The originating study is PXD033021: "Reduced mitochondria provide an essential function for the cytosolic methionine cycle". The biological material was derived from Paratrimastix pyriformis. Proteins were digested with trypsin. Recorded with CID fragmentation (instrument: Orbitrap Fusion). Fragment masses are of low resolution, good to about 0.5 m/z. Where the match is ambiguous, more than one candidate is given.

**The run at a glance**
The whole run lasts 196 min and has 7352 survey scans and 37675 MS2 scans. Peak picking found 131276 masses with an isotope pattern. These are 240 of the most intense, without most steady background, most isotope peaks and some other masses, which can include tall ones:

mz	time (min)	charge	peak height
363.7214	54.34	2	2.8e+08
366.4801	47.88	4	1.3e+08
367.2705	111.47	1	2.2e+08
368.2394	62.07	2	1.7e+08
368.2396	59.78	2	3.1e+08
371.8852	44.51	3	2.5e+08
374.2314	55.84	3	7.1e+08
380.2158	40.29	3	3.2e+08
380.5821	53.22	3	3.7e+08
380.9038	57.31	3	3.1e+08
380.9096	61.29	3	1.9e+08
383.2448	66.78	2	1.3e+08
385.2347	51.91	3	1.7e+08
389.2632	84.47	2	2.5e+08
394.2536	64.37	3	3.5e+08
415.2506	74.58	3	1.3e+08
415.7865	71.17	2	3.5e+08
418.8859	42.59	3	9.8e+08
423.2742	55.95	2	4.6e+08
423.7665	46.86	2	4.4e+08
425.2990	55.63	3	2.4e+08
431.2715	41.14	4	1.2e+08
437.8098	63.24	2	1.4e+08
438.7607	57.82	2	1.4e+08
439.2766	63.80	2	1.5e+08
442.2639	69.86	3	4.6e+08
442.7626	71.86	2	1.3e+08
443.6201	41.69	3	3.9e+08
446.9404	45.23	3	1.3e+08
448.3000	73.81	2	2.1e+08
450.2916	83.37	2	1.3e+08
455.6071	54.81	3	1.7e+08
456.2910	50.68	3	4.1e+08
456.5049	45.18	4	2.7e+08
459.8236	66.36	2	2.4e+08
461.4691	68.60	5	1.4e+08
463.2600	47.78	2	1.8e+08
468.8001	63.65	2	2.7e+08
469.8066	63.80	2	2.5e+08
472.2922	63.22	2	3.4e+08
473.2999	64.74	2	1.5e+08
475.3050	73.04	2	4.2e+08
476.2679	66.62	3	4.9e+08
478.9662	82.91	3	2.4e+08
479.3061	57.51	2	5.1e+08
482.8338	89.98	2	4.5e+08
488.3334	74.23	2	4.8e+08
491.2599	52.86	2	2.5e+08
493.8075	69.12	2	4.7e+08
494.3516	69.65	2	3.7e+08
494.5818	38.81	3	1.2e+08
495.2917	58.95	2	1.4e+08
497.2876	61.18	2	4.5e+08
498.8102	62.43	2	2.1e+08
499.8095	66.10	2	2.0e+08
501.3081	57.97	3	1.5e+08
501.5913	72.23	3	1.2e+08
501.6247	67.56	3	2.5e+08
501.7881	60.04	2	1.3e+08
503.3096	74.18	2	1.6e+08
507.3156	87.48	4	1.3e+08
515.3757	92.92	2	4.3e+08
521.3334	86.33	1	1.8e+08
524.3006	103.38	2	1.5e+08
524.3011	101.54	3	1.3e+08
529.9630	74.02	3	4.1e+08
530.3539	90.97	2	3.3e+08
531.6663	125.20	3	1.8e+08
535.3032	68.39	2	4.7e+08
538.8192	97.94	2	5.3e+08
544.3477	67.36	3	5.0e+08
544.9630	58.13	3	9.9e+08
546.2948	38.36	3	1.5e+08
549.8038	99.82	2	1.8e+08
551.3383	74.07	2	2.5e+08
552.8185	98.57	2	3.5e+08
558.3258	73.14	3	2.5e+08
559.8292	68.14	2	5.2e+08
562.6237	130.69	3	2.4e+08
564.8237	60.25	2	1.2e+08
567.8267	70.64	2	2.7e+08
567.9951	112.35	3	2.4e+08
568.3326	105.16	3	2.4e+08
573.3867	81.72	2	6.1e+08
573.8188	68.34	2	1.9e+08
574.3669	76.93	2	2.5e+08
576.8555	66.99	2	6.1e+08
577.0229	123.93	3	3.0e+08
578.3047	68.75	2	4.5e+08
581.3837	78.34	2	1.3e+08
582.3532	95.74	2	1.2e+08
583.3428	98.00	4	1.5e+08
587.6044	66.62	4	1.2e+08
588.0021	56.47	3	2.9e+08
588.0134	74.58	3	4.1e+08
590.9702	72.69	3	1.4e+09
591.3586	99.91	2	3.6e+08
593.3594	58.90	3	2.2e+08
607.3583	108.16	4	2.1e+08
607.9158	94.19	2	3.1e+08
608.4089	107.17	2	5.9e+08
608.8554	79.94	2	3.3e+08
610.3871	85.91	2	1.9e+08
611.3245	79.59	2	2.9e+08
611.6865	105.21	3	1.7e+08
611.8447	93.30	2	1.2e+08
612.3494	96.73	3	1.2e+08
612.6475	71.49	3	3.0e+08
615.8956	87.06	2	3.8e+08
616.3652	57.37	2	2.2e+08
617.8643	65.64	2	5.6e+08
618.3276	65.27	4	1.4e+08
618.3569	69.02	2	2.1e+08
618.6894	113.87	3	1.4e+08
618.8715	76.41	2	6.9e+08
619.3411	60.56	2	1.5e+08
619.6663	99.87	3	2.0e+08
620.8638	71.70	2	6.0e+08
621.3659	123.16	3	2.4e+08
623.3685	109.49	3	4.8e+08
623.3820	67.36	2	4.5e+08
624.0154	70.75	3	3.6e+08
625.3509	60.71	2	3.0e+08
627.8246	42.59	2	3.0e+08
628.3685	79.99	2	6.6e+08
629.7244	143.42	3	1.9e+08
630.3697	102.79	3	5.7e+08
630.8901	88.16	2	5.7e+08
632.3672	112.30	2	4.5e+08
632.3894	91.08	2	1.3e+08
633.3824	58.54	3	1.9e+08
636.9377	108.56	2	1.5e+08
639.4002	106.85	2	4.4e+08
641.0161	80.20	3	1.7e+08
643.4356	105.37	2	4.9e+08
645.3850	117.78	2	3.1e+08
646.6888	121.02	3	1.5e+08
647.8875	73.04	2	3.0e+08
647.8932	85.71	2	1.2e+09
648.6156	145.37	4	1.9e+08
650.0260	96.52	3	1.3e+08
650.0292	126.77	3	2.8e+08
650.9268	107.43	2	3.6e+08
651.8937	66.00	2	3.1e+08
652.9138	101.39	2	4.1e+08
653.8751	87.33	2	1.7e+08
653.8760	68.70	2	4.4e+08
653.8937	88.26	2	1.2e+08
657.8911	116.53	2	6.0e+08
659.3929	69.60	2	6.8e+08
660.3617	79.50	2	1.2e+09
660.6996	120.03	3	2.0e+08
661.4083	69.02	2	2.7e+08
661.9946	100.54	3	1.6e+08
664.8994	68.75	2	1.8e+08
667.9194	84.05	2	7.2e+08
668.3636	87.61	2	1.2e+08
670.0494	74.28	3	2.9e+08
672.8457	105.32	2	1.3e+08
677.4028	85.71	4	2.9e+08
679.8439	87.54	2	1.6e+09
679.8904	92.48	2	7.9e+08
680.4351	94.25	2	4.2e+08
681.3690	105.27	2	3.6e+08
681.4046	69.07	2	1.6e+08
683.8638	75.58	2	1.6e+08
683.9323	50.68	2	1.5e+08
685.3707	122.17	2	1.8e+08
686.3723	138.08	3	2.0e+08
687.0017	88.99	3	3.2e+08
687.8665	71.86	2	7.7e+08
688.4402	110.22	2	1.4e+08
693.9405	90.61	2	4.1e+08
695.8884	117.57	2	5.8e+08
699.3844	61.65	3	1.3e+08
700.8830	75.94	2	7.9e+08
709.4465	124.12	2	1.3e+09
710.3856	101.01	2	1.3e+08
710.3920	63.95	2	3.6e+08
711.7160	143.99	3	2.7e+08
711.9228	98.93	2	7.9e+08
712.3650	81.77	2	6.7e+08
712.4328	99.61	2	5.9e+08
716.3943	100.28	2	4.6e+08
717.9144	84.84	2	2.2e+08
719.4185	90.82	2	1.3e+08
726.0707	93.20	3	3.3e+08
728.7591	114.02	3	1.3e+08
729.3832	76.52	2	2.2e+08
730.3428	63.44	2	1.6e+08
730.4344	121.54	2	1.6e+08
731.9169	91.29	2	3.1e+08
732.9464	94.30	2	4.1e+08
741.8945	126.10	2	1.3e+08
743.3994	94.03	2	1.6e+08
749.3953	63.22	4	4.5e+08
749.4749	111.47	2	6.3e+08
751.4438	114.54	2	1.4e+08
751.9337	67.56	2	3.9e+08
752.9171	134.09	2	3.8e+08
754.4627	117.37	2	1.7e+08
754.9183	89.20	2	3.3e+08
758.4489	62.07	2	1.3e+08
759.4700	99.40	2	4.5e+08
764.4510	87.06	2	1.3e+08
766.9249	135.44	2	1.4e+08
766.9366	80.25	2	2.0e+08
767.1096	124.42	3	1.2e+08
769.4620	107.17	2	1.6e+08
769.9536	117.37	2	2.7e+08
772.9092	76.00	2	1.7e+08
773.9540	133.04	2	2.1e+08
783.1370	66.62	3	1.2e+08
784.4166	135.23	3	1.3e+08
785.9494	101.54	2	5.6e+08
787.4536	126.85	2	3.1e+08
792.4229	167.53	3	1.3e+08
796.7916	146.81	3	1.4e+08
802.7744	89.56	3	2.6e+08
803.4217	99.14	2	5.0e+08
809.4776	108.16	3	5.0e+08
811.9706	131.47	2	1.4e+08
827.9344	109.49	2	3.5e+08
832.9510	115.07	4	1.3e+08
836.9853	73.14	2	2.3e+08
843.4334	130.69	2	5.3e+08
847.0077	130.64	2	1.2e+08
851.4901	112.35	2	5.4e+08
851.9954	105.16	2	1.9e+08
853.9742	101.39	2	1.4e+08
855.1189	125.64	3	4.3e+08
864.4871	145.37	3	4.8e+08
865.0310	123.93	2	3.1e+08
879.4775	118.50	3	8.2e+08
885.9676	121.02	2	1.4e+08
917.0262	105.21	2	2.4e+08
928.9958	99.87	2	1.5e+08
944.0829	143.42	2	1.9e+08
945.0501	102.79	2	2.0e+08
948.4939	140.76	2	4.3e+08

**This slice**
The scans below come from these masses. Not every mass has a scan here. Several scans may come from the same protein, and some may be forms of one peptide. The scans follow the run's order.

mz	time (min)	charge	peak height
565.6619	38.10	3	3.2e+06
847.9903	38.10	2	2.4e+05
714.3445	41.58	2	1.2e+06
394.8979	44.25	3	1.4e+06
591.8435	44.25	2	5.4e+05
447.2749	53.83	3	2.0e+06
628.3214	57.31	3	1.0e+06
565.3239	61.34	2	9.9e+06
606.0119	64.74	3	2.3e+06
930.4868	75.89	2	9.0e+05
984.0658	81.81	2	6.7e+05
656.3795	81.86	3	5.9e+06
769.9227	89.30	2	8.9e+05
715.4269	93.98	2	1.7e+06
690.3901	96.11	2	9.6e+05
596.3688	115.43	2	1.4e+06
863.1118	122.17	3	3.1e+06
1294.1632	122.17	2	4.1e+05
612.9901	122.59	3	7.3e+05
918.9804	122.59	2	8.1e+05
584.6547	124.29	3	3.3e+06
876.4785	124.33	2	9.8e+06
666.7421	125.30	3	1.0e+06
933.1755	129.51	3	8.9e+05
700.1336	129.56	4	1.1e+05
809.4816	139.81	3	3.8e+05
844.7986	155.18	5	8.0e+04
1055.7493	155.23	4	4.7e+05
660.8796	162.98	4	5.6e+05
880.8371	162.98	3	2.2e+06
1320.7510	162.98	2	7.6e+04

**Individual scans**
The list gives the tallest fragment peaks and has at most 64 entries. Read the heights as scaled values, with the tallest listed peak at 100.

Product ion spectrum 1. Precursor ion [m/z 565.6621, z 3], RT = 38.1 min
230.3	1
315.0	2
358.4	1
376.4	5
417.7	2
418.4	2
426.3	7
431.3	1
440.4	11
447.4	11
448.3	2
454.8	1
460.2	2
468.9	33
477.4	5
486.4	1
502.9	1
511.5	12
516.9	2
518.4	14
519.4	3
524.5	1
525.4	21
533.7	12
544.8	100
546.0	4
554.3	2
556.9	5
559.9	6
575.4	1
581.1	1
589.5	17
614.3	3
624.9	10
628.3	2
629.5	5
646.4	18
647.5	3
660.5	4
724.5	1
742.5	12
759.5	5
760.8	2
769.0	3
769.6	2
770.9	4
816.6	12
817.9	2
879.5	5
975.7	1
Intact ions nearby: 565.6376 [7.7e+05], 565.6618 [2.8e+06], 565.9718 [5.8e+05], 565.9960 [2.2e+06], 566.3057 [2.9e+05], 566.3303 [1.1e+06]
Peak identities: 376.4 (y(1)) | 447.4 (y(2)) | 518.4 (y(3)) | 646.4 (y(4)) | 759.5 (y(5)) | 816.6 (y(6)) | 477.4 (y(7)++) | 486.4 (b(2)) | 614.3 (b(3)) | 879.5 (b(5)) | 440.4 (b(5)++) | 468.9 (b(6)++) | 525.4 (b(7)++) | 589.5 (b(8)++) | 624.9 (b(9)++) | 629.5 (y(4)-NH3) | 742.5 (b(4) or y(5)-NH3) | 559.9 (prec-H2O+++) | 448.3 (y(2) isotope) | 519.4 (y(3) isotope) | 647.5 (y(4) isotope)
Putative IDs: {"(+229.16)-QQQQHGIQAAK(+229.16)": 0.99}
From: CUB domain-containing protein (PAPYR_7798, A0ABQ8UGP8)

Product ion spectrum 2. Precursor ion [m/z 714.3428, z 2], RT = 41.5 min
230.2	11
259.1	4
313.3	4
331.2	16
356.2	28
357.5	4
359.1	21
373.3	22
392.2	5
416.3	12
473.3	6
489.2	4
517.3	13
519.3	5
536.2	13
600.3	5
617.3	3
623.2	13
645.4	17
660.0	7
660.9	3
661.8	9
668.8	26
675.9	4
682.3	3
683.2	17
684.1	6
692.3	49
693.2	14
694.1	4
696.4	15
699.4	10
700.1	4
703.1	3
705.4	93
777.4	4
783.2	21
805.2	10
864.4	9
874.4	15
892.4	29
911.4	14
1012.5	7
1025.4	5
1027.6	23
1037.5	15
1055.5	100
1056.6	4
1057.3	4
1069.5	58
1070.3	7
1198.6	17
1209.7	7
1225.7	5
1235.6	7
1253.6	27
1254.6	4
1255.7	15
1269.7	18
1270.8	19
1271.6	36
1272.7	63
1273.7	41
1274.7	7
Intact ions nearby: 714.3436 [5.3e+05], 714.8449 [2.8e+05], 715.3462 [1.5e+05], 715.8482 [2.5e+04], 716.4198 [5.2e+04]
Peak identities: 373.3 (y(3)) | 536.2 (y(4)) | 623.2 (y(5)) | 783.2 (y(6)) | 392.2 (y(6)++) | 911.4 (y(7)) | 1012.5 (y(8)) | 1069.5 (y(9)) | 359.1 (b(1)) | 416.3 (b(2)) | 517.3 (b(3)) | 645.4 (b(4)) | 805.2 (b(5)) | 892.4 (b(6)) | 1055.5 (b(7)) | 1253.6 (b(9)) | 259.1 (y(2)-NH3) | 356.2 (y(3)-NH3) | 519.3 (y(4)-NH3) | 874.4 (b(6)-H2O) | 1037.5 (b(7)-H2O) | 1235.6 (b(9)-H2O) | 331.2 (a(1)) | 489.2 (a(3)) | 617.3 (a(4)) | 777.4 (a(5)) | 864.4 (a(6)) | 1225.7 (a(9)) | 705.4 (prec-H2O++) | 1056.6 (b(7) isotope) | 1070.3 (y(9) isotope) | 1254.6 (b(9) isotope)
Putative IDs: {"(+229.16)-EGTQC(+57.02)SYPTR": 0.99}
From: Ribokinase (PAPYR_3661, A0ABQ8URC1)

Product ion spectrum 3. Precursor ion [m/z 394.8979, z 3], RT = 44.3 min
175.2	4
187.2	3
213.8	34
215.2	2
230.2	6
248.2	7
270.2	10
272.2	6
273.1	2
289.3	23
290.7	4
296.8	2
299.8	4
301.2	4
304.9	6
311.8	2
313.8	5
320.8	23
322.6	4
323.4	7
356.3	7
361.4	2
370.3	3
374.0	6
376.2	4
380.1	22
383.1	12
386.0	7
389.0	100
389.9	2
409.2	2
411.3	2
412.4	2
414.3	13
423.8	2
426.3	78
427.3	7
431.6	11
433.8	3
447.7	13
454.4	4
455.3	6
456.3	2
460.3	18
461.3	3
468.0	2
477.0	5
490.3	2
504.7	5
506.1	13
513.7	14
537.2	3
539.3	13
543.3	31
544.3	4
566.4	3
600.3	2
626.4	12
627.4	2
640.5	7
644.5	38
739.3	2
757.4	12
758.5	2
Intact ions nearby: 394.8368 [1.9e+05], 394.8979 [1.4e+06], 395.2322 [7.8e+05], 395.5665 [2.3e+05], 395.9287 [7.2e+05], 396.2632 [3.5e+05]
Peak identities: 175.2 (y(1)) | 289.3 (y(2)) | 426.3 (y(3)) | 213.8 (y(3)++) | 539.3 (y(4)) | 270.2 (y(4)++) | 640.5 (y(5)) | 320.8 (y(5)++) | 301.2 (b(1)) | 414.3 (b(2)) | 543.3 (b(3)) | 644.5 (b(4)) | 757.4 (b(5)) | 447.7 (b(6)++) | 626.4 (b(4)-H2O) | 389.0 (prec-H2O+++) | 427.3 (y(3) isotope) | 544.3 (b(3) isotope) | 627.4 (b(4)-H2O isotope) | 758.5 (b(5) isotope)
Putative IDs: {"(+229.16)-ALETLHNR": 0.99}
From: Uncharacterized protein (PAPYR_6618, A0ABQ8UHY6)

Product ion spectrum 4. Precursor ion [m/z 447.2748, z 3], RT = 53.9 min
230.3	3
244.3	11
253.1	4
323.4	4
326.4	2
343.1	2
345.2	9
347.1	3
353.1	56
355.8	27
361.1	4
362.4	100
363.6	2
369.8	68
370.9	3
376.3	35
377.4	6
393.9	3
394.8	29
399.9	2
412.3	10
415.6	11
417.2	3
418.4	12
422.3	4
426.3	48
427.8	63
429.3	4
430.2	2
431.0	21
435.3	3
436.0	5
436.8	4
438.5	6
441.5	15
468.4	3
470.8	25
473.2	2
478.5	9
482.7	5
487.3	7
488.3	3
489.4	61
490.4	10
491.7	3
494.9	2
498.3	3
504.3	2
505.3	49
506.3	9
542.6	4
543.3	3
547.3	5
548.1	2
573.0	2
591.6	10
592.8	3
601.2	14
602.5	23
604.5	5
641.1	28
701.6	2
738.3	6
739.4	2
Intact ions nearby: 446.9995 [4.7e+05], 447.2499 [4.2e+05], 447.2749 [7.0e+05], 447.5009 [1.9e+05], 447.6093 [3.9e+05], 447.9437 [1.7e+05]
Peak identities: 376.3 (y(1)) | 489.4 (y(2)) | 602.5 (y(3)) | 498.3 (y(6)++) | 345.2 (b(1)) | 473.2 (b(2)) | 601.2 (b(3)) | 738.3 (b(4)) | 369.8 (b(4)++) | 426.3 (b(5)++) | 441.5 (prec-H2O+++) | 377.4 (y(1) isotope) | 490.4 (y(2) isotope)
Putative IDs: {"(+229.16)-DQQHLLK(+229.16)": 0.80, "other": 0.20}
From: Uncharacterized protein (PAPYR_6618, A0ABQ8UHY6), if the peptide is right

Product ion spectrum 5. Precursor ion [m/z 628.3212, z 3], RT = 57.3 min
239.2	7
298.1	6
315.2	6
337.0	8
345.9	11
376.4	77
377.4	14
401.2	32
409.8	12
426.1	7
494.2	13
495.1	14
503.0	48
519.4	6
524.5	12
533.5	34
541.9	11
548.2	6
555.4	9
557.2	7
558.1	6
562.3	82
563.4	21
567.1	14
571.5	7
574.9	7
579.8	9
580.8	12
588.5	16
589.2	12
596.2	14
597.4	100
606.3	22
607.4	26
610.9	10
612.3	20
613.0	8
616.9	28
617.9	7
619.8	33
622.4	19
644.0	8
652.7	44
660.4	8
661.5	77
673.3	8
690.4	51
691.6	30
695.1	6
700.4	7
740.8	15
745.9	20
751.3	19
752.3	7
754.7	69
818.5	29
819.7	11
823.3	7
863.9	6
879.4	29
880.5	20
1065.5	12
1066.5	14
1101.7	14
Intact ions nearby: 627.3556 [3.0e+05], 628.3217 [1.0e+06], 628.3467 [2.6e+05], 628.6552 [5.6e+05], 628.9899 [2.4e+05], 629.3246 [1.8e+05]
Peak identities: 562.3 (y(2)) | 690.4 (y(3)) | 345.9 (y(3)++) | 818.5 (y(4)) | 409.8 (y(4)++) | 503.0 (y(5)++) | 567.1 (y(6)++) | 695.1 (y(8)++) | 239.2 (b(2)) | 495.1 (b(4)) | 751.3 (b(6)) | 879.4 (b(7)) | 1065.5 (b(8)) | 533.5 (b(8)++) | 597.4 (b(9)++) | 661.5 (b(10)++) | 754.7 (b(11)++) | 673.3 (y(3)-NH3) | 606.3 (b(5)-NH3) | 588.5 (b(9)-H2O++) | 376.4 (y(1) or b(6)++) | 563.4 (y(2) isotope) | 691.6 (y(3) isotope) | 752.3 (b(6) isotope) | 819.7 (y(4) isotope) | 880.5 (b(7) isotope)
Putative IDs: {"THQQQQQWQQWK(+229.16)": 0.99}
From: CUB domain-containing protein (PAPYR_7798, A0ABQ8UGP8)

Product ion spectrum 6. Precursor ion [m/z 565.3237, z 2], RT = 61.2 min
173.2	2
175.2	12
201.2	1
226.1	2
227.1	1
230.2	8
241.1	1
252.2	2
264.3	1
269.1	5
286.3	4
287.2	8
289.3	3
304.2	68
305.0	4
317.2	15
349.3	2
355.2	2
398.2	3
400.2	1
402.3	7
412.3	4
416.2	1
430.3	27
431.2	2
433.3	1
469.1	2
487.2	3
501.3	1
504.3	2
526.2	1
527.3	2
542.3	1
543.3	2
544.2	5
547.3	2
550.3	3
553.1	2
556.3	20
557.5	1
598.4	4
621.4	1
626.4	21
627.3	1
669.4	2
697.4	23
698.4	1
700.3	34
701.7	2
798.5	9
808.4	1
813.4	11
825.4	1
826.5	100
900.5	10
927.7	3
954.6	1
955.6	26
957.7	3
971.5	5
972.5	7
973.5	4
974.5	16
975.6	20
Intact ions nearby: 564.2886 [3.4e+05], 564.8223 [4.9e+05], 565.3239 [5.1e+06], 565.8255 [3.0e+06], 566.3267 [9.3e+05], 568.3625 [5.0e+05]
Peak identities: 175.2 (y(1)) | 304.2 (y(2)) | 504.3 (y(4)) | 700.3 (y(6)) | 813.4 (y(7)) | 317.2 (b(1)) | 430.3 (b(2)) | 527.3 (b(3)) | 626.4 (b(4)) | 697.4 (b(5)) | 826.5 (b(6)) | 955.6 (b(7)) | 286.3 (y(2)-H2O) | 287.2 (y(2)-NH3) | 487.2 (y(4)-NH3) | 398.2 (y(7)-H2O++) | 412.3 (b(2)-H2O) | 289.3 (a(1)) | 402.3 (a(2)) | 598.4 (a(4)) | 798.5 (a(6)) | 556.3 (prec-H2O++) | 431.2 (b(2) isotope) | 627.3 (b(4) isotope) | 698.4 (b(5) isotope)
Putative IDs: {"(+229.16)-SLPVAEER": 0.99}
From: Cytosolic iron-sulfur protein assembly protein CIAO1 homolog (PAPYR_1294, A0ABQ8USK4)

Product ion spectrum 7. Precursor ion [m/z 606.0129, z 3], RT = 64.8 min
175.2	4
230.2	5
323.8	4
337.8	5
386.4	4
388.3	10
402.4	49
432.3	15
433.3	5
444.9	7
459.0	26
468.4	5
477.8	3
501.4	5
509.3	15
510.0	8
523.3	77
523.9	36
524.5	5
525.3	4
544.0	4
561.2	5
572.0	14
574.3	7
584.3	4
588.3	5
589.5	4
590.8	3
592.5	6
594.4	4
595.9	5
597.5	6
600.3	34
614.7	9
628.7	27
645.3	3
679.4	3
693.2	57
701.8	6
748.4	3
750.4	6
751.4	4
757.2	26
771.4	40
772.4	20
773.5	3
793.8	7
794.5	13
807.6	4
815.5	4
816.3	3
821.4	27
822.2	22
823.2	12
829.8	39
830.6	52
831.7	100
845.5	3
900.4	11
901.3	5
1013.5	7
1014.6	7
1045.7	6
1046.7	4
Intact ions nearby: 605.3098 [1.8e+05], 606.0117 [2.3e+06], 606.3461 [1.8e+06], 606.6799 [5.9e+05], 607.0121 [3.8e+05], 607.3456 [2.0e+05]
Peak identities: 175.2 (y(1)) | 432.3 (y(3)) | 561.2 (y(4)) | 771.4 (y(6)) | 386.4 (y(6)++) | 900.4 (y(7)) | 1013.5 (y(8)) | 750.4 (y(10)++) | 402.4 (b(3)++) | 459.0 (b(4)++) | 1045.7 (b(5)) | 523.3 (b(5)++) | 628.7 (b(7)++) | 693.2 (b(8)++) | 757.2 (b(9)++) | 821.4 (b(10)++) | 572.0 (y(9)++ or b(6)++) | 600.3 (prec-H2O+++) | 433.3 (y(3) isotope) | 772.4 (y(6) isotope) | 901.3 (y(7) isotope) | 1046.7 (b(5) isotope)
Putative IDs: {"(+229.16)-SK(+229.16)EIEPLEQER": 0.99}
From: Cytosolic iron-sulfur protein assembly protein CIAO1 homolog (PAPYR_1294, A0ABQ8USK4)

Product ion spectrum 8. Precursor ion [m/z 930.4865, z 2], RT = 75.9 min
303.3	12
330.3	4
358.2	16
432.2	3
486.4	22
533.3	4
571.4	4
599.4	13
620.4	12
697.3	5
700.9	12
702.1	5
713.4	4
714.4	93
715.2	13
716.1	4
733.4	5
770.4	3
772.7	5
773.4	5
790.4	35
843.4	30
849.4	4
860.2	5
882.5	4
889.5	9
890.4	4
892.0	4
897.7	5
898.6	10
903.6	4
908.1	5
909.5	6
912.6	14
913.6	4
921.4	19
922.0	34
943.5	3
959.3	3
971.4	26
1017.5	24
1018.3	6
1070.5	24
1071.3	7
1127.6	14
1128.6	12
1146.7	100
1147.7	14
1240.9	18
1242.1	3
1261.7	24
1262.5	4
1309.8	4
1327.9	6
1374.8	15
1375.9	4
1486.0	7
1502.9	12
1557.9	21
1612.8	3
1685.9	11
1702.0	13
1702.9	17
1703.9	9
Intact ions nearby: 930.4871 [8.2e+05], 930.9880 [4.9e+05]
Peak identities: 303.3 (y(2)) | 432.2 (y(3)) | 533.3 (y(4)) | 620.4 (y(5)) | 733.4 (y(6)) | 790.4 (y(7)) | 889.5 (y(8)) | 1017.5 (y(9)) | 1146.7 (y(10)) | 1261.7 (y(11)) | 1374.8 (y(12)) | 1502.9 (y(13)) | 358.2 (b(1)) | 486.4 (b(2)) | 599.4 (b(3)) | 714.4 (b(4)) | 843.4 (b(5)) | 971.4 (b(6)) | 1070.5 (b(7)) | 1127.6 (b(8)) | 1240.9 (b(9)) | 1327.9 (b(10)) | 1557.9 (b(12)) | 1685.9 (b(13)) | 697.3 (b(4)-NH3) | 1309.8 (b(10)-H2O) | 330.3 (a(1)) | 571.4 (a(3)) | 943.5 (a(6)) | 921.4 (prec-H2O++) | 715.2 (b(4) isotope) | 890.4 (y(8) isotope) | 1018.3 (y(9) isotope) | 1128.6 (b(8) isotope) | 1147.7 (y(10) isotope) | 1242.1 (b(9) isotope) | 1262.5 (y(11) isotope) | 1375.9 (y(12) isotope)
Putative IDs: {"(+229.16)-QQLDEQVGLSTEQR": 0.99}
From: Uncharacterized protein (PAPYR_6618, A0ABQ8UHY6)

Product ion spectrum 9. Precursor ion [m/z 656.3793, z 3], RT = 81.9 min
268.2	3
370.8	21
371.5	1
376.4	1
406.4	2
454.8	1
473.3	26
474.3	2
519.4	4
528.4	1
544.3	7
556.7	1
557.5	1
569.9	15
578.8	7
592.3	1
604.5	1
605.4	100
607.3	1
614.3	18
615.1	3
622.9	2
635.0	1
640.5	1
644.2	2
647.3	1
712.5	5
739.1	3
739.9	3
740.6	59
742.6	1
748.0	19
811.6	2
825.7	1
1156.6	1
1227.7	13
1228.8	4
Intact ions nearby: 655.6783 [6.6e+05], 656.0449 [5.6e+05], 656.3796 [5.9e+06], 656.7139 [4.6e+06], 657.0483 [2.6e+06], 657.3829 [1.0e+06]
Peak identities: 473.3 (y(2)) | 544.3 (y(3)) | 740.6 (y(5)) | 370.8 (y(5)++) | 811.6 (y(6)) | 1156.6 (b(10)) | 578.8 (b(10)++) | 1227.7 (b(11)) | 614.3 (b(11)++) | 712.5 (b(13)++) | 748.0 (b(14)++) | 519.4 (b(9)-H2O++) | 569.9 (b(10)-H2O++) | 605.4 (b(11)-H2O++) | 739.1 (b(14)-H2O++) | 474.3 (y(2) isotope) | 1228.8 (b(11) isotope)
Putative IDs: {"(+229.16)-EGAAPVATETAPVAPK(+229.16)": 0.90}
From: Cytosolic iron-sulfur protein assembly protein CIAO1 homolog (PAPYR_1294, A0ABQ8USK4)

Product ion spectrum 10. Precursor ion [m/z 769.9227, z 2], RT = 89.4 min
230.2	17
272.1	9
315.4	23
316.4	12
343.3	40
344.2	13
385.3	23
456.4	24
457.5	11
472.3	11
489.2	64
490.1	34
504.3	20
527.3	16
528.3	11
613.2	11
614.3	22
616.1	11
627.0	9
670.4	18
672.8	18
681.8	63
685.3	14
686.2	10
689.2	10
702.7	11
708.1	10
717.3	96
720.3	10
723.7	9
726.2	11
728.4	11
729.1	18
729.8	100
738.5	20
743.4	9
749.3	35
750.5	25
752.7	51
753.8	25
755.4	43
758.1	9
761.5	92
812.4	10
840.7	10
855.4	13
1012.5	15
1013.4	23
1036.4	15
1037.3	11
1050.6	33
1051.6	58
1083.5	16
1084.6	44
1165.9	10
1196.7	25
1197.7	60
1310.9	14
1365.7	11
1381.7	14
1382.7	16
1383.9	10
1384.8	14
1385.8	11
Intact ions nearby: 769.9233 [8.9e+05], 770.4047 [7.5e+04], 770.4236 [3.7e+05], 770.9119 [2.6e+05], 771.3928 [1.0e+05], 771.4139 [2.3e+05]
Peak identities: 489.2 (y(4)) | 1012.5 (y(9)) | 1083.5 (y(10)) | 1196.7 (y(11)) | 343.3 (b(1)) | 456.4 (b(2)) | 527.3 (b(3)) | 614.3 (b(4)) | 685.3 (b(5)) | 1050.6 (b(8)) | 472.3 (y(4)-NH3) | 315.4 (a(1))
Putative IDs: {"(+229.16)-ILASASYDNSIR": 0.99}
From: Cytosolic iron-sulfur protein assembly protein CIAO1 homolog (PAPYR_1294, A0ABQ8USK4)

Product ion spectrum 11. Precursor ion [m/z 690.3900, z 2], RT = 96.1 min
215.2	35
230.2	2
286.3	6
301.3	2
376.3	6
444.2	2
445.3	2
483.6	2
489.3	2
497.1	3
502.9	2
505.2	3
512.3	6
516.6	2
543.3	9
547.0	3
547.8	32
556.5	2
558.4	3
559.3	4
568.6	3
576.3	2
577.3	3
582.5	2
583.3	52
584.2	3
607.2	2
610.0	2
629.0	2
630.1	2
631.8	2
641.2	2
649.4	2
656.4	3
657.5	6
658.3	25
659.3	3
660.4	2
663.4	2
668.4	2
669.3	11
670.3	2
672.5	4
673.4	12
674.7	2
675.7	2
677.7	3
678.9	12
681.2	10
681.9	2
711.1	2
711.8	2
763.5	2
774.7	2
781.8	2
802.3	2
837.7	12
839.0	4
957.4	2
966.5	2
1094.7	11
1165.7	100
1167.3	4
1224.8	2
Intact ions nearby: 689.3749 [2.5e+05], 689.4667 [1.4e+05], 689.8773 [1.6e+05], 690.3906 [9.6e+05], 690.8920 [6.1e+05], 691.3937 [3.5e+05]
Peak identities: 215.2 (y(2)) | 286.3 (y(3)) | 543.3 (y(6)) | 568.6 (b(4)) | 669.3 (b(5)) | 837.7 (b(7)) | 966.5 (b(8)) | 1094.7 (b(10)) | 1165.7 (b(11)) | 681.2 (prec-H2O++) | 670.3 (b(5) isotope)
Putative IDs: {"(+229.16)-APVATPAEGAAPV": 0.99}
From: Cytosolic iron-sulfur protein assembly protein CIAO1 homolog (PAPYR_1294, A0ABQ8USK4)

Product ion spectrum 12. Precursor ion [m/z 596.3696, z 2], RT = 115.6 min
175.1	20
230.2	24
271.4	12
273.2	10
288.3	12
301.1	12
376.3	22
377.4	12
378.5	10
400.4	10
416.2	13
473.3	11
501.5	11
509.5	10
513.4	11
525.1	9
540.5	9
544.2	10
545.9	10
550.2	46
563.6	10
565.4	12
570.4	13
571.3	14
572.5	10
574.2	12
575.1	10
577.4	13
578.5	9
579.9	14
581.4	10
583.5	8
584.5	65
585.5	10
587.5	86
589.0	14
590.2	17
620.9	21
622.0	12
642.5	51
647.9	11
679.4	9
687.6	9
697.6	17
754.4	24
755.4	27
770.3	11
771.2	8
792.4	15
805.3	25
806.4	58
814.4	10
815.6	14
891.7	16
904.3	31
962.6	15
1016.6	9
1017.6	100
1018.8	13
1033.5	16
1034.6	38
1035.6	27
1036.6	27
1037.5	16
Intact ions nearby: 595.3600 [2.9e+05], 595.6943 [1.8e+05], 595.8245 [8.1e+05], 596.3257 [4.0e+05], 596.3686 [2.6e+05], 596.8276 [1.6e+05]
Peak identities: 175.1 (y(1)) | 288.3 (y(2)) | 550.2 (y(4)) | 679.4 (y(5)) | 792.4 (y(6)) | 301.1 (b(1)) | 400.4 (b(2)) | 513.4 (b(3)) | 642.5 (b(4)) | 805.3 (b(5)) | 904.3 (b(6)) | 1017.6 (b(7)) | 273.2 (a(1)) | 587.5 (prec-H2O++) | 1018.8 (b(7) isotope)
Putative IDs: {"(+229.16)-AVLEYVLR": 0.99}
From: Ubiquitin fusion degradation protein 1 (PAPYR_2123, A0ABQ8UQW0)

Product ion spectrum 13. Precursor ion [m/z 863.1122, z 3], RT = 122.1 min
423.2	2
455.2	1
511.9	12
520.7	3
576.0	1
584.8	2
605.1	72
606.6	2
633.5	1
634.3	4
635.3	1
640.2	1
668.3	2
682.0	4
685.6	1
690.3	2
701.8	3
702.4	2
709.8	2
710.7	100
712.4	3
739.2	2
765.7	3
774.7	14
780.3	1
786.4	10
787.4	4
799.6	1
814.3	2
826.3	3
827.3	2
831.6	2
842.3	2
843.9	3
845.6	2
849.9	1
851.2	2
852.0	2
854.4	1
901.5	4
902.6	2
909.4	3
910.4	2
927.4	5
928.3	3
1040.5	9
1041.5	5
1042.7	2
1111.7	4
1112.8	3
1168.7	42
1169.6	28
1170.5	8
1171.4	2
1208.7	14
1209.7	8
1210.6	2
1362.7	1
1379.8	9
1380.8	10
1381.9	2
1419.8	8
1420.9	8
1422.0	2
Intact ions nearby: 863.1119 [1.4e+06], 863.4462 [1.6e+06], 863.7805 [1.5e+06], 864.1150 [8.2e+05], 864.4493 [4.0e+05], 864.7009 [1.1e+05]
Peak identities: 786.4 (y(7)) | 1111.7 (y(10)) | 1208.7 (y(11)) | 605.1 (y(11)++) | 1419.8 (y(13)) | 710.7 (y(13)++) | 774.7 (y(14)++) | 826.3 (b(4)) | 927.4 (b(5)) | 1040.5 (b(6)) | 1168.7 (b(7)) | 1379.8 (b(9)) | 739.2 (b(10)++) | 843.9 (b(12)++) | 928.3 (b(5) isotope) | 1041.5 (b(6) isotope) | 1112.8 (y(10) isotope) | 1169.6 (b(7) isotope) | 1209.7 (y(11) isotope)
Putative IDs: {"(+229.16)-YC(+57.02)SWTIQPNPPIDPATQTIR": 0.90}
From: CUB domain-containing protein (PAPYR_7798, A0ABQ8UGP8)

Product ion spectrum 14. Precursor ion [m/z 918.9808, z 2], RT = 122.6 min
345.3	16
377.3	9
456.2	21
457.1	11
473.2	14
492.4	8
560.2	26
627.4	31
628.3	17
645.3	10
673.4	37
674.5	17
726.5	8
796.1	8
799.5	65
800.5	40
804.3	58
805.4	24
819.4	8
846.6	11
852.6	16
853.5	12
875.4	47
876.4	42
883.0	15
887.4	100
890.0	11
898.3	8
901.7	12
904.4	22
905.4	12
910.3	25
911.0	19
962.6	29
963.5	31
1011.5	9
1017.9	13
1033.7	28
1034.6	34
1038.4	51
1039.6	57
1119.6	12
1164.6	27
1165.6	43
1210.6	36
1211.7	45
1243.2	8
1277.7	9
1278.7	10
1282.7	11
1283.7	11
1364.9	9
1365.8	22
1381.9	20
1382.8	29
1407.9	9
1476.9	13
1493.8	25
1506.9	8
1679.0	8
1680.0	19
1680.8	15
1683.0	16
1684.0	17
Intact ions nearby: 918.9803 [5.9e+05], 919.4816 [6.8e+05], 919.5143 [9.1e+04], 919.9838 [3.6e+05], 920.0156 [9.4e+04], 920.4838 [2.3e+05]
Peak identities: 799.5 (y(7)) | 962.6 (y(8)) | 1033.7 (y(9)) | 1164.6 (y(10)) | 1277.7 (y(11)) | 345.3 (b(1)) | 473.2 (b(2)) | 560.2 (b(3)) | 673.4 (b(4)) | 804.3 (b(5)) | 875.4 (b(6)) | 1038.4 (b(7)) | 1282.7 (b(9)) | 1381.9 (b(10)) | 645.3 (a(4)) | 456.2 (y(4) or b(2)-NH3) | 910.3 (prec-H2O++) | 674.5 (b(4) isotope) | 800.5 (y(7) isotope) | 805.4 (b(5) isotope) | 1283.7 (b(9) isotope)
Putative IDs: {"(+229.16)-DQSLMAYPFVPSPR": 0.99}
From: Membrane-associated DHHC5a zinc finger protein (PAPYR_6088, A0ABQ8UJ68)

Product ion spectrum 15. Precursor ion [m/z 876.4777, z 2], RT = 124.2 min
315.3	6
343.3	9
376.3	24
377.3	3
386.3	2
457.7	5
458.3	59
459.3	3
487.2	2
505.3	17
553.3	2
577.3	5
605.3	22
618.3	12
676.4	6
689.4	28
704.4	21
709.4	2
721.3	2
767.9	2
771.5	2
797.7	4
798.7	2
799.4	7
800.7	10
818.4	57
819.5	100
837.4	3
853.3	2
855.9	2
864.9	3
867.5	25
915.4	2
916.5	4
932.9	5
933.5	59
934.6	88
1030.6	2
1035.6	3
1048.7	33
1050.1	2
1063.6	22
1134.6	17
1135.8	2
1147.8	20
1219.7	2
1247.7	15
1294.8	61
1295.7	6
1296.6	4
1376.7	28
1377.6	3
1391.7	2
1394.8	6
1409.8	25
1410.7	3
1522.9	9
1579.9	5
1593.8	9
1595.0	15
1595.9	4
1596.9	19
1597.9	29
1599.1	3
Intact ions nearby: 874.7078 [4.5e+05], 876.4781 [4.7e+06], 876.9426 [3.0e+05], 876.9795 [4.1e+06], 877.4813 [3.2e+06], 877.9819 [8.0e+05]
Peak identities: 376.3 (y(1)) | 505.3 (y(2)) | 618.3 (y(3)) | 689.4 (y(4)) | 818.4 (y(5)) | 933.5 (y(6)) | 1048.7 (y(7)) | 1147.8 (y(8)) | 1294.8 (y(9)) | 1409.8 (y(10)) | 343.3 (b(1)) | 458.3 (b(2)) | 605.3 (b(3)) | 704.4 (b(4)) | 819.5 (b(5)) | 934.6 (b(6)) | 1063.6 (b(7)) | 1134.6 (b(8)) | 1247.7 (b(9)) | 1376.7 (b(10)) | 915.4 (y(6)-H2O) | 1030.6 (y(7)-H2O) | 1391.7 (y(10)-H2O) | 315.3 (a(1)) | 577.3 (a(3)) | 676.4 (a(4)) | 1035.6 (a(7)) | 1219.7 (a(9)) | 867.5 (prec-H2O++) | 377.3 (y(1) isotope) | 459.3 (b(2) isotope) | 1295.7 (y(9) isotope) | 1377.6 (b(10) isotope) | 1410.7 (y(10) isotope)
Putative IDs: {"(+229.16)-LDFVDDEALEK(+229.16)": 0.99}
From: Cytosolic iron-sulfur protein assembly protein CIAO1 homolog (PAPYR_1294, A0ABQ8USK4)

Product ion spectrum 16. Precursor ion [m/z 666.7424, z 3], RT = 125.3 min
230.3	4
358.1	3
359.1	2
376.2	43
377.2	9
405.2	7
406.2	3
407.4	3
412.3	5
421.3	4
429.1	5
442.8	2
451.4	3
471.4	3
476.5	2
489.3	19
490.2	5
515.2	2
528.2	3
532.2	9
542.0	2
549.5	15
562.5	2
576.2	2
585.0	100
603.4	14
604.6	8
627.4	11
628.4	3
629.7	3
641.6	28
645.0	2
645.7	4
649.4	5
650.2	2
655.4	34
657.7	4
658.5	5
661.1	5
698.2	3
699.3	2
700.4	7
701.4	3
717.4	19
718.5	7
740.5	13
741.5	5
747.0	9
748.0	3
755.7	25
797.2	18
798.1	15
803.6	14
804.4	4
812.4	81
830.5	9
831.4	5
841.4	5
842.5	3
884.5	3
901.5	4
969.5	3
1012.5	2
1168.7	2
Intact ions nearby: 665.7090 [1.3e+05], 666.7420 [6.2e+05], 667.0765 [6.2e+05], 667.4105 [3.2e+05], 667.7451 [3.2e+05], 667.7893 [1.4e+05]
Peak identities: 376.2 (y(1)) | 489.3 (y(2)) | 603.4 (y(3)) | 717.4 (y(4)) | 830.5 (y(5)) | 901.5 (y(6)) | 515.2 (y(7)++) | 528.2 (b(3)) | 627.4 (b(4)) | 740.5 (b(5)) | 841.4 (b(6)) | 969.5 (b(7)) | 549.5 (b(8)++) | 1168.7 (b(9)) | 585.0 (b(9)++) | 641.6 (b(10)++) | 755.7 (b(12)++) | 471.4 (y(2)-H2O) | 700.4 (y(4)-NH3) | 884.5 (y(6)-NH3) | 1012.5 (y(7)-NH3) | 812.4 (y(5)-H2O or b(13)++) | 377.2 (y(1) isotope) | 490.2 (y(2) isotope) | 628.4 (b(4) isotope) | 701.4 (y(4)-NH3 isotope) | 718.5 (y(4) isotope) | 741.5 (b(5) isotope) | 831.4 (y(5) isotope) | 842.5 (b(6) isotope)
Putative IDs: {"(+229.16)-LNAVLTQQALNNLK(+229.16)": 0.99}
From: Cilia- and flagella-associated protein 263 (PAPYR_10045, A0ABQ8UE12)

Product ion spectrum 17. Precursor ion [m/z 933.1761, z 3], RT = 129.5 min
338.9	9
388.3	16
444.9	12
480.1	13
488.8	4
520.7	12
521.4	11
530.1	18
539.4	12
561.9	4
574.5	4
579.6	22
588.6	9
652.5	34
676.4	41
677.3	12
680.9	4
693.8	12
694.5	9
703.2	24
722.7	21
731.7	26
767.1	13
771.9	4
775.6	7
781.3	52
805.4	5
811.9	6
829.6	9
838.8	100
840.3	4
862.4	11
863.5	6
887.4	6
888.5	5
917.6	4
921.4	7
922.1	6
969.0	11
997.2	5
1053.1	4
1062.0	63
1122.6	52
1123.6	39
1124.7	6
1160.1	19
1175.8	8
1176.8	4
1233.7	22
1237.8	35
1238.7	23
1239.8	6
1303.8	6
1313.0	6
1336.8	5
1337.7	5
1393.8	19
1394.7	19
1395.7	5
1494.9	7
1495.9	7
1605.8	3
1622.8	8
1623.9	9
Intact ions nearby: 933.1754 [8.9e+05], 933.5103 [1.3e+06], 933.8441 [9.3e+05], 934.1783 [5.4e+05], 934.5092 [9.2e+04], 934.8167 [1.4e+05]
Peak identities: 480.1 (y(4)) | 805.4 (y(7)) | 862.4 (y(8)) | 1122.6 (y(10)) | 561.9 (y(10)++) | 1237.8 (y(11)) | 1336.8 (y(12)) | 1393.8 (y(13)) | 1494.9 (y(14)) | 1622.8 (y(15)) | 811.9 (y(15)++) | 539.4 (b(3)) | 775.6 (b(5)) | 388.3 (b(5)++) | 444.9 (b(6)++) | 1175.8 (b(9)) | 588.6 (b(9)++) | 1303.8 (b(10)) | 652.5 (b(10)++) | 703.2 (b(11)++) | 731.7 (b(12)++) | 781.3 (b(13)++) | 838.8 (b(14)++) | 997.2 (b(17)++) | 1160.1 (b(20)++) | 1605.8 (y(15)-NH3) | 521.4 (b(3)-H2O) | 530.1 (b(8)-H2O++) | 722.7 (b(12)-H2O++) | 829.6 (b(14)-H2O++) | 338.9 (b(4)++ or y(6)++) | 579.6 (y(5) or b(9)-H2O++) | 676.4 (y(6) or b(4)) | 1062.0 (b(18)++ or y(20)++) | 863.5 (y(8) isotope) | 1123.6 (y(10) isotope) | 1176.8 (b(9) isotope) | 1238.7 (y(11) isotope) | 1337.7 (y(12) isotope) | 1394.7 (y(13) isotope) | 1495.9 (y(14) isotope) | 1623.9 (y(15) isotope)
Putative IDs: {"(+229.16)-VPLHVLSTVQTGVDPYGEPVFGTR": 0.99}
From: CUB domain-containing protein (PAPYR_7798, A0ABQ8UGP8)

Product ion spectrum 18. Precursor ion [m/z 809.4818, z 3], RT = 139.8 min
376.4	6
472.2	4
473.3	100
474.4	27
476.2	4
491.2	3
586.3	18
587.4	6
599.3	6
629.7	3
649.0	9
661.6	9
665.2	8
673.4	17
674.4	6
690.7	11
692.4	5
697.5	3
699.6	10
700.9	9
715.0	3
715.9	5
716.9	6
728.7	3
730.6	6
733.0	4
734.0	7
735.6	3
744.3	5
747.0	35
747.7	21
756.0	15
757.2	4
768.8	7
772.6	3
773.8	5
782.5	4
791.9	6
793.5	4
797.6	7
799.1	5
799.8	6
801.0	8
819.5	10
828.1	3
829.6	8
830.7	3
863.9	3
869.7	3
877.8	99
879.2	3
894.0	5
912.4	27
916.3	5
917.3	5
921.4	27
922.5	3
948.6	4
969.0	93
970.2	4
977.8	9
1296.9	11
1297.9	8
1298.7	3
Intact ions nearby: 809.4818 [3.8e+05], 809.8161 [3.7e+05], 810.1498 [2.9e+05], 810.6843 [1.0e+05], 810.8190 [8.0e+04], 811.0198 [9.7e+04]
Peak identities: 376.4 (y(1)) | 473.3 (y(2)) | 586.3 (y(3)) | 673.4 (y(4)) | 772.6 (y(5)) | 829.6 (y(6)) | 715.0 (y(12)++) | 697.5 (b(4)) | 1296.9 (b(10)) | 649.0 (b(10)++) | 699.6 (b(11)++) | 756.0 (b(12)++) | 828.1 (b(14)++) | 877.8 (b(15)++) | 921.4 (b(16)++) | 977.8 (b(17)++) | 747.0 (b(12)-H2O++) | 969.0 (b(17)-H2O++) | 474.4 (y(2) isotope) | 587.4 (y(3) isotope) | 674.4 (y(4) isotope) | 830.7 (y(6) isotope) | 1297.9 (b(10) isotope)
Putative IDs: {"(+229.16)-QLLLDEGQAVTISGVSLPK(+229.16)": 0.99}
From: Ubiquitin fusion degradation protein 1 (PAPYR_2123, A0ABQ8UQW0)

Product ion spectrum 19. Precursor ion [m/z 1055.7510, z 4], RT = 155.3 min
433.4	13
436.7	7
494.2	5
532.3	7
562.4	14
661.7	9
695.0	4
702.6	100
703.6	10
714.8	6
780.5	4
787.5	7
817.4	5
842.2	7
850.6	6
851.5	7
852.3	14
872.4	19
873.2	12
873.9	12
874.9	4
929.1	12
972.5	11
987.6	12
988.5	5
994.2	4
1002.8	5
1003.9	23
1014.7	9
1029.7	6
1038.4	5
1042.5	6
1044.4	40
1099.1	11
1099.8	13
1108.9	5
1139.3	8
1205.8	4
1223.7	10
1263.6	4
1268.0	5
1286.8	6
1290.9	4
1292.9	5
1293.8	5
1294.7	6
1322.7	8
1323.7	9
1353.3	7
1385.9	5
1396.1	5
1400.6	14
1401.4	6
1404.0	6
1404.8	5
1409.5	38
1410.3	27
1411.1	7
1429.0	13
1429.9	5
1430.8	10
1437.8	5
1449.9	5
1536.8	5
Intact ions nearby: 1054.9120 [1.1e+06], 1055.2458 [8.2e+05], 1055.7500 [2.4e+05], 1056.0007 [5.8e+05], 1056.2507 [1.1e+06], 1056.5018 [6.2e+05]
Peak identities: 433.4 (y(2)) | 562.4 (y(3)) | 987.6 (y(7)) | 702.6 (y(11)++) | 787.5 (y(13)++) | 1003.9 (y(17)++) | 1139.3 (y(20)++) | 1449.9 (y(25)++) | 1223.7 (b(9)) | 1322.7 (b(10)) | 1536.8 (b(12)) | 972.5 (b(15)++) | 1409.5 (b(24)++) | 1042.5 (b(17)-H2O++) | 1099.1 (b(18)-H2O++) | 1294.7 (a(10)) | 988.5 (y(7) isotope)
Putative IDs: {"(+229.16)-TWC(+57.02)TDGSSVVLTDYEGTIMEGDGIPTSMDPNVEGK(+229.16)": 0.90}
From: CUB domain-containing protein (PAPYR_7798, A0ABQ8UGP8)

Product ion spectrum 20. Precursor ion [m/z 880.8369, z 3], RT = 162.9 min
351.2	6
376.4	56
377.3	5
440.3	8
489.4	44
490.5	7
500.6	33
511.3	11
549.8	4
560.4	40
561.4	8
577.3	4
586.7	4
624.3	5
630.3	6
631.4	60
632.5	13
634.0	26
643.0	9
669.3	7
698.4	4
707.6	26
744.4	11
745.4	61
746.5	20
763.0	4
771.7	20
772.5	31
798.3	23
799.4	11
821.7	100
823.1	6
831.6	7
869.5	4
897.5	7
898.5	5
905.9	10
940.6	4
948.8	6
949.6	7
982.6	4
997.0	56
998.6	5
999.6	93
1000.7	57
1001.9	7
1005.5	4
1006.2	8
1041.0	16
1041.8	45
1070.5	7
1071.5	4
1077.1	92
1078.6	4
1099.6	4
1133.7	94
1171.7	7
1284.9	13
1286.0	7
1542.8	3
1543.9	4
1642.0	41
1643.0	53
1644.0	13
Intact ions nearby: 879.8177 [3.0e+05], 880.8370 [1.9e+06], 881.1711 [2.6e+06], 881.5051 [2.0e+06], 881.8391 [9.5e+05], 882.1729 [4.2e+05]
Peak identities: 376.4 (y(1)) | 489.4 (y(2)) | 560.4 (y(3)) | 631.4 (y(4)) | 744.4 (y(5)) | 831.6 (y(6)) | 999.6 (y(8)) | 500.6 (y(8)++) | 549.8 (y(9)++) | 948.8 (y(16)++) | 1006.2 (y(17)++) | 630.3 (b(4)) | 745.4 (b(5)) | 1070.5 (b(8)) | 1171.7 (b(9)) | 643.0 (b(10)++) | 707.6 (b(11)++) | 1542.8 (b(12)) | 771.7 (b(12)++) | 1642.0 (b(13)) | 821.7 (b(13)++) | 905.9 (b(15)++) | 1005.5 (b(17)++) | 1041.0 (b(18)++) | 1077.1 (b(19)++) | 982.6 (y(8)-NH3) | 634.0 (b(10)-H2O++) | 698.4 (b(11)-H2O++) | 763.0 (b(12)-H2O++) | 377.3 (y(1) isotope) | 490.5 (y(2) isotope) | 561.4 (y(3) isotope) | 632.5 (y(4) isotope) | 746.5 (b(5) isotope) | 1000.7 (y(8) isotope) | 1071.5 (b(8) isotope)
Putative IDs: {"(+229.16)-SLSLDPPMTLEEVPASIAALK(+229.16)": 0.99}
From: Cytosolic iron-sulfur protein assembly protein CIAO1 homolog (PAPYR_1294, A0ABQ8USK4)

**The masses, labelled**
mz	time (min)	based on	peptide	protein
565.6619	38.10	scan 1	(+229.16)-QQQQHGIQAAK(+229.16)	CUB domain-containing protein (A0ABQ8UGP8)
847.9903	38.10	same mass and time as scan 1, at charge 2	(+229.16)-QQQQHGIQAAK(+229.16)	CUB domain-containing protein (A0ABQ8UGP8)
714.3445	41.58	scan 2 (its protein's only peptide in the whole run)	(+229.16)-EGTQC(+57.02)SYPTR	Ribokinase (A0ABQ8URC1) (rests on one peptide)
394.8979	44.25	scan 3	(+229.16)-ALETLHNR	Uncharacterized protein (A0ABQ8UHY6)
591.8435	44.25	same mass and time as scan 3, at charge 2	(+229.16)-ALETLHNR	Uncharacterized protein (A0ABQ8UHY6)
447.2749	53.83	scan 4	(+229.16)-DQQHLLK(+229.16) (uncertain)	Uncharacterized protein (A0ABQ8UHY6), if the peptide is right
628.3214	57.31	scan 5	THQQQQQWQQWK(+229.16)	CUB domain-containing protein (A0ABQ8UGP8)
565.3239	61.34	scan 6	(+229.16)-SLPVAEER	Cytosolic iron-sulfur protein assembly protein CIAO1 homolog (A0ABQ8USK4)
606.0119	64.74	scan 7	(+229.16)-SK(+229.16)EIEPLEQER	Cytosolic iron-sulfur protein assembly protein CIAO1 homolog (A0ABQ8USK4)
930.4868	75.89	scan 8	(+229.16)-QQLDEQVGLSTEQR	Uncharacterized protein (A0ABQ8UHY6)
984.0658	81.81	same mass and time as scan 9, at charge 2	(+229.16)-EGAAPVATETAPVAPK(+229.16)	Cytosolic iron-sulfur protein assembly protein CIAO1 homolog (A0ABQ8USK4)
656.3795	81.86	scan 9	(+229.16)-EGAAPVATETAPVAPK(+229.16)	Cytosolic iron-sulfur protein assembly protein CIAO1 homolog (A0ABQ8USK4)
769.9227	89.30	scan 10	(+229.16)-ILASASYDNSIR	Cytosolic iron-sulfur protein assembly protein CIAO1 homolog (A0ABQ8USK4)
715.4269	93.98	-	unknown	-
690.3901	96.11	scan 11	(+229.16)-APVATPAEGAAPV	Cytosolic iron-sulfur protein assembly protein CIAO1 homolog (A0ABQ8USK4)
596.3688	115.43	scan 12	(+229.16)-AVLEYVLR	Ubiquitin fusion degradation protein 1 (A0ABQ8UQW0)
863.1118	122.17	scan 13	(+229.16)-YC(+57.02)SWTIQPNPPIDPATQTIR	CUB domain-containing protein (A0ABQ8UGP8)
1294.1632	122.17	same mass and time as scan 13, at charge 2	(+229.16)-YC(+57.02)SWTIQPNPPIDPATQTIR	CUB domain-containing protein (A0ABQ8UGP8)
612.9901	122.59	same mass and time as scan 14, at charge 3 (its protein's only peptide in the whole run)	(+229.16)-DQSLMAYPFVPSPR	Membrane-associated DHHC5a zinc finger protein (A0ABQ8UJ68) (rests on one peptide)
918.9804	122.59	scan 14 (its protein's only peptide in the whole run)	(+229.16)-DQSLMAYPFVPSPR	Membrane-associated DHHC5a zinc finger protein (A0ABQ8UJ68) (rests on one peptide)
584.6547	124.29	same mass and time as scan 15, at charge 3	(+229.16)-LDFVDDEALEK(+229.16)	Cytosolic iron-sulfur protein assembly protein CIAO1 homolog (A0ABQ8USK4)
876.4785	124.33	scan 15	(+229.16)-LDFVDDEALEK(+229.16)	Cytosolic iron-sulfur protein assembly protein CIAO1 homolog (A0ABQ8USK4)
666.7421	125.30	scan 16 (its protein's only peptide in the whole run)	(+229.16)-LNAVLTQQALNNLK(+229.16)	Cilia- and flagella-associated protein 263 (A0ABQ8UE12) (rests on one peptide)
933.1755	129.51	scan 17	(+229.16)-VPLHVLSTVQTGVDPYGEPVFGTR	CUB domain-containing protein (A0ABQ8UGP8)
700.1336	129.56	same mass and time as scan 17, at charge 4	(+229.16)-VPLHVLSTVQTGVDPYGEPVFGTR	CUB domain-containing protein (A0ABQ8UGP8)
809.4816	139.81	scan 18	(+229.16)-QLLLDEGQAVTISGVSLPK(+229.16)	Ubiquitin fusion degradation protein 1 (A0ABQ8UQW0)
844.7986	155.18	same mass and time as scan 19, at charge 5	(+229.16)-TWC(+57.02)TDGSSVVLTDYEGTIMEGDGIPTSMDPNVEGK(+229.16)	CUB domain-containing protein (A0ABQ8UGP8)
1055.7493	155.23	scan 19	(+229.16)-TWC(+57.02)TDGSSVVLTDYEGTIMEGDGIPTSMDPNVEGK(+229.16)	CUB domain-containing protein (A0ABQ8UGP8)
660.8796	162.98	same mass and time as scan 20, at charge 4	(+229.16)-SLSLDPPMTLEEVPASIAALK(+229.16)	Cytosolic iron-sulfur protein assembly protein CIAO1 homolog (A0ABQ8USK4)
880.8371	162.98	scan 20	(+229.16)-SLSLDPPMTLEEVPASIAALK(+229.16)	Cytosolic iron-sulfur protein assembly protein CIAO1 homolog (A0ABQ8USK4)
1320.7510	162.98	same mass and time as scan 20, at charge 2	(+229.16)-SLSLDPPMTLEEVPASIAALK(+229.16)	Cytosolic iron-sulfur protein assembly protein CIAO1 homolog (A0ABQ8USK4)

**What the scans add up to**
- Scans 1, 5, 13, 17 and 19: 5 peptides of CUB domain-containing protein (PAPYR_7798, A0ABQ8UGP8). These scans cover residues 22-76, 377-400, 763-773 and 862-873 of its 1033 residues.
- Scans 3 and 8: 2 peptides of Uncharacterized protein (PAPYR_6618, A0ABQ8UHY6). These scans cover residues 149-162 and 302-309 of its 483 residues. Scan 4 may belong here too.
- Scans 6, 7, 9, 10, 11, 15 and 20: 7 peptides of Cytosolic iron-sulfur protein assembly protein CIAO1 homolog (PAPYR_1294, A0ABQ8USK4). These scans cover residues 85-96, 487-497, 518-528, 541-548, 810-830 and 896-918 of its 948 residues.
- Scans 12 and 18: 2 peptides of Ubiquitin fusion degradation protein 1 (PAPYR_2123, A0ABQ8UQW0). These scans cover residues 136-154 and 175-182 of its 429 residues.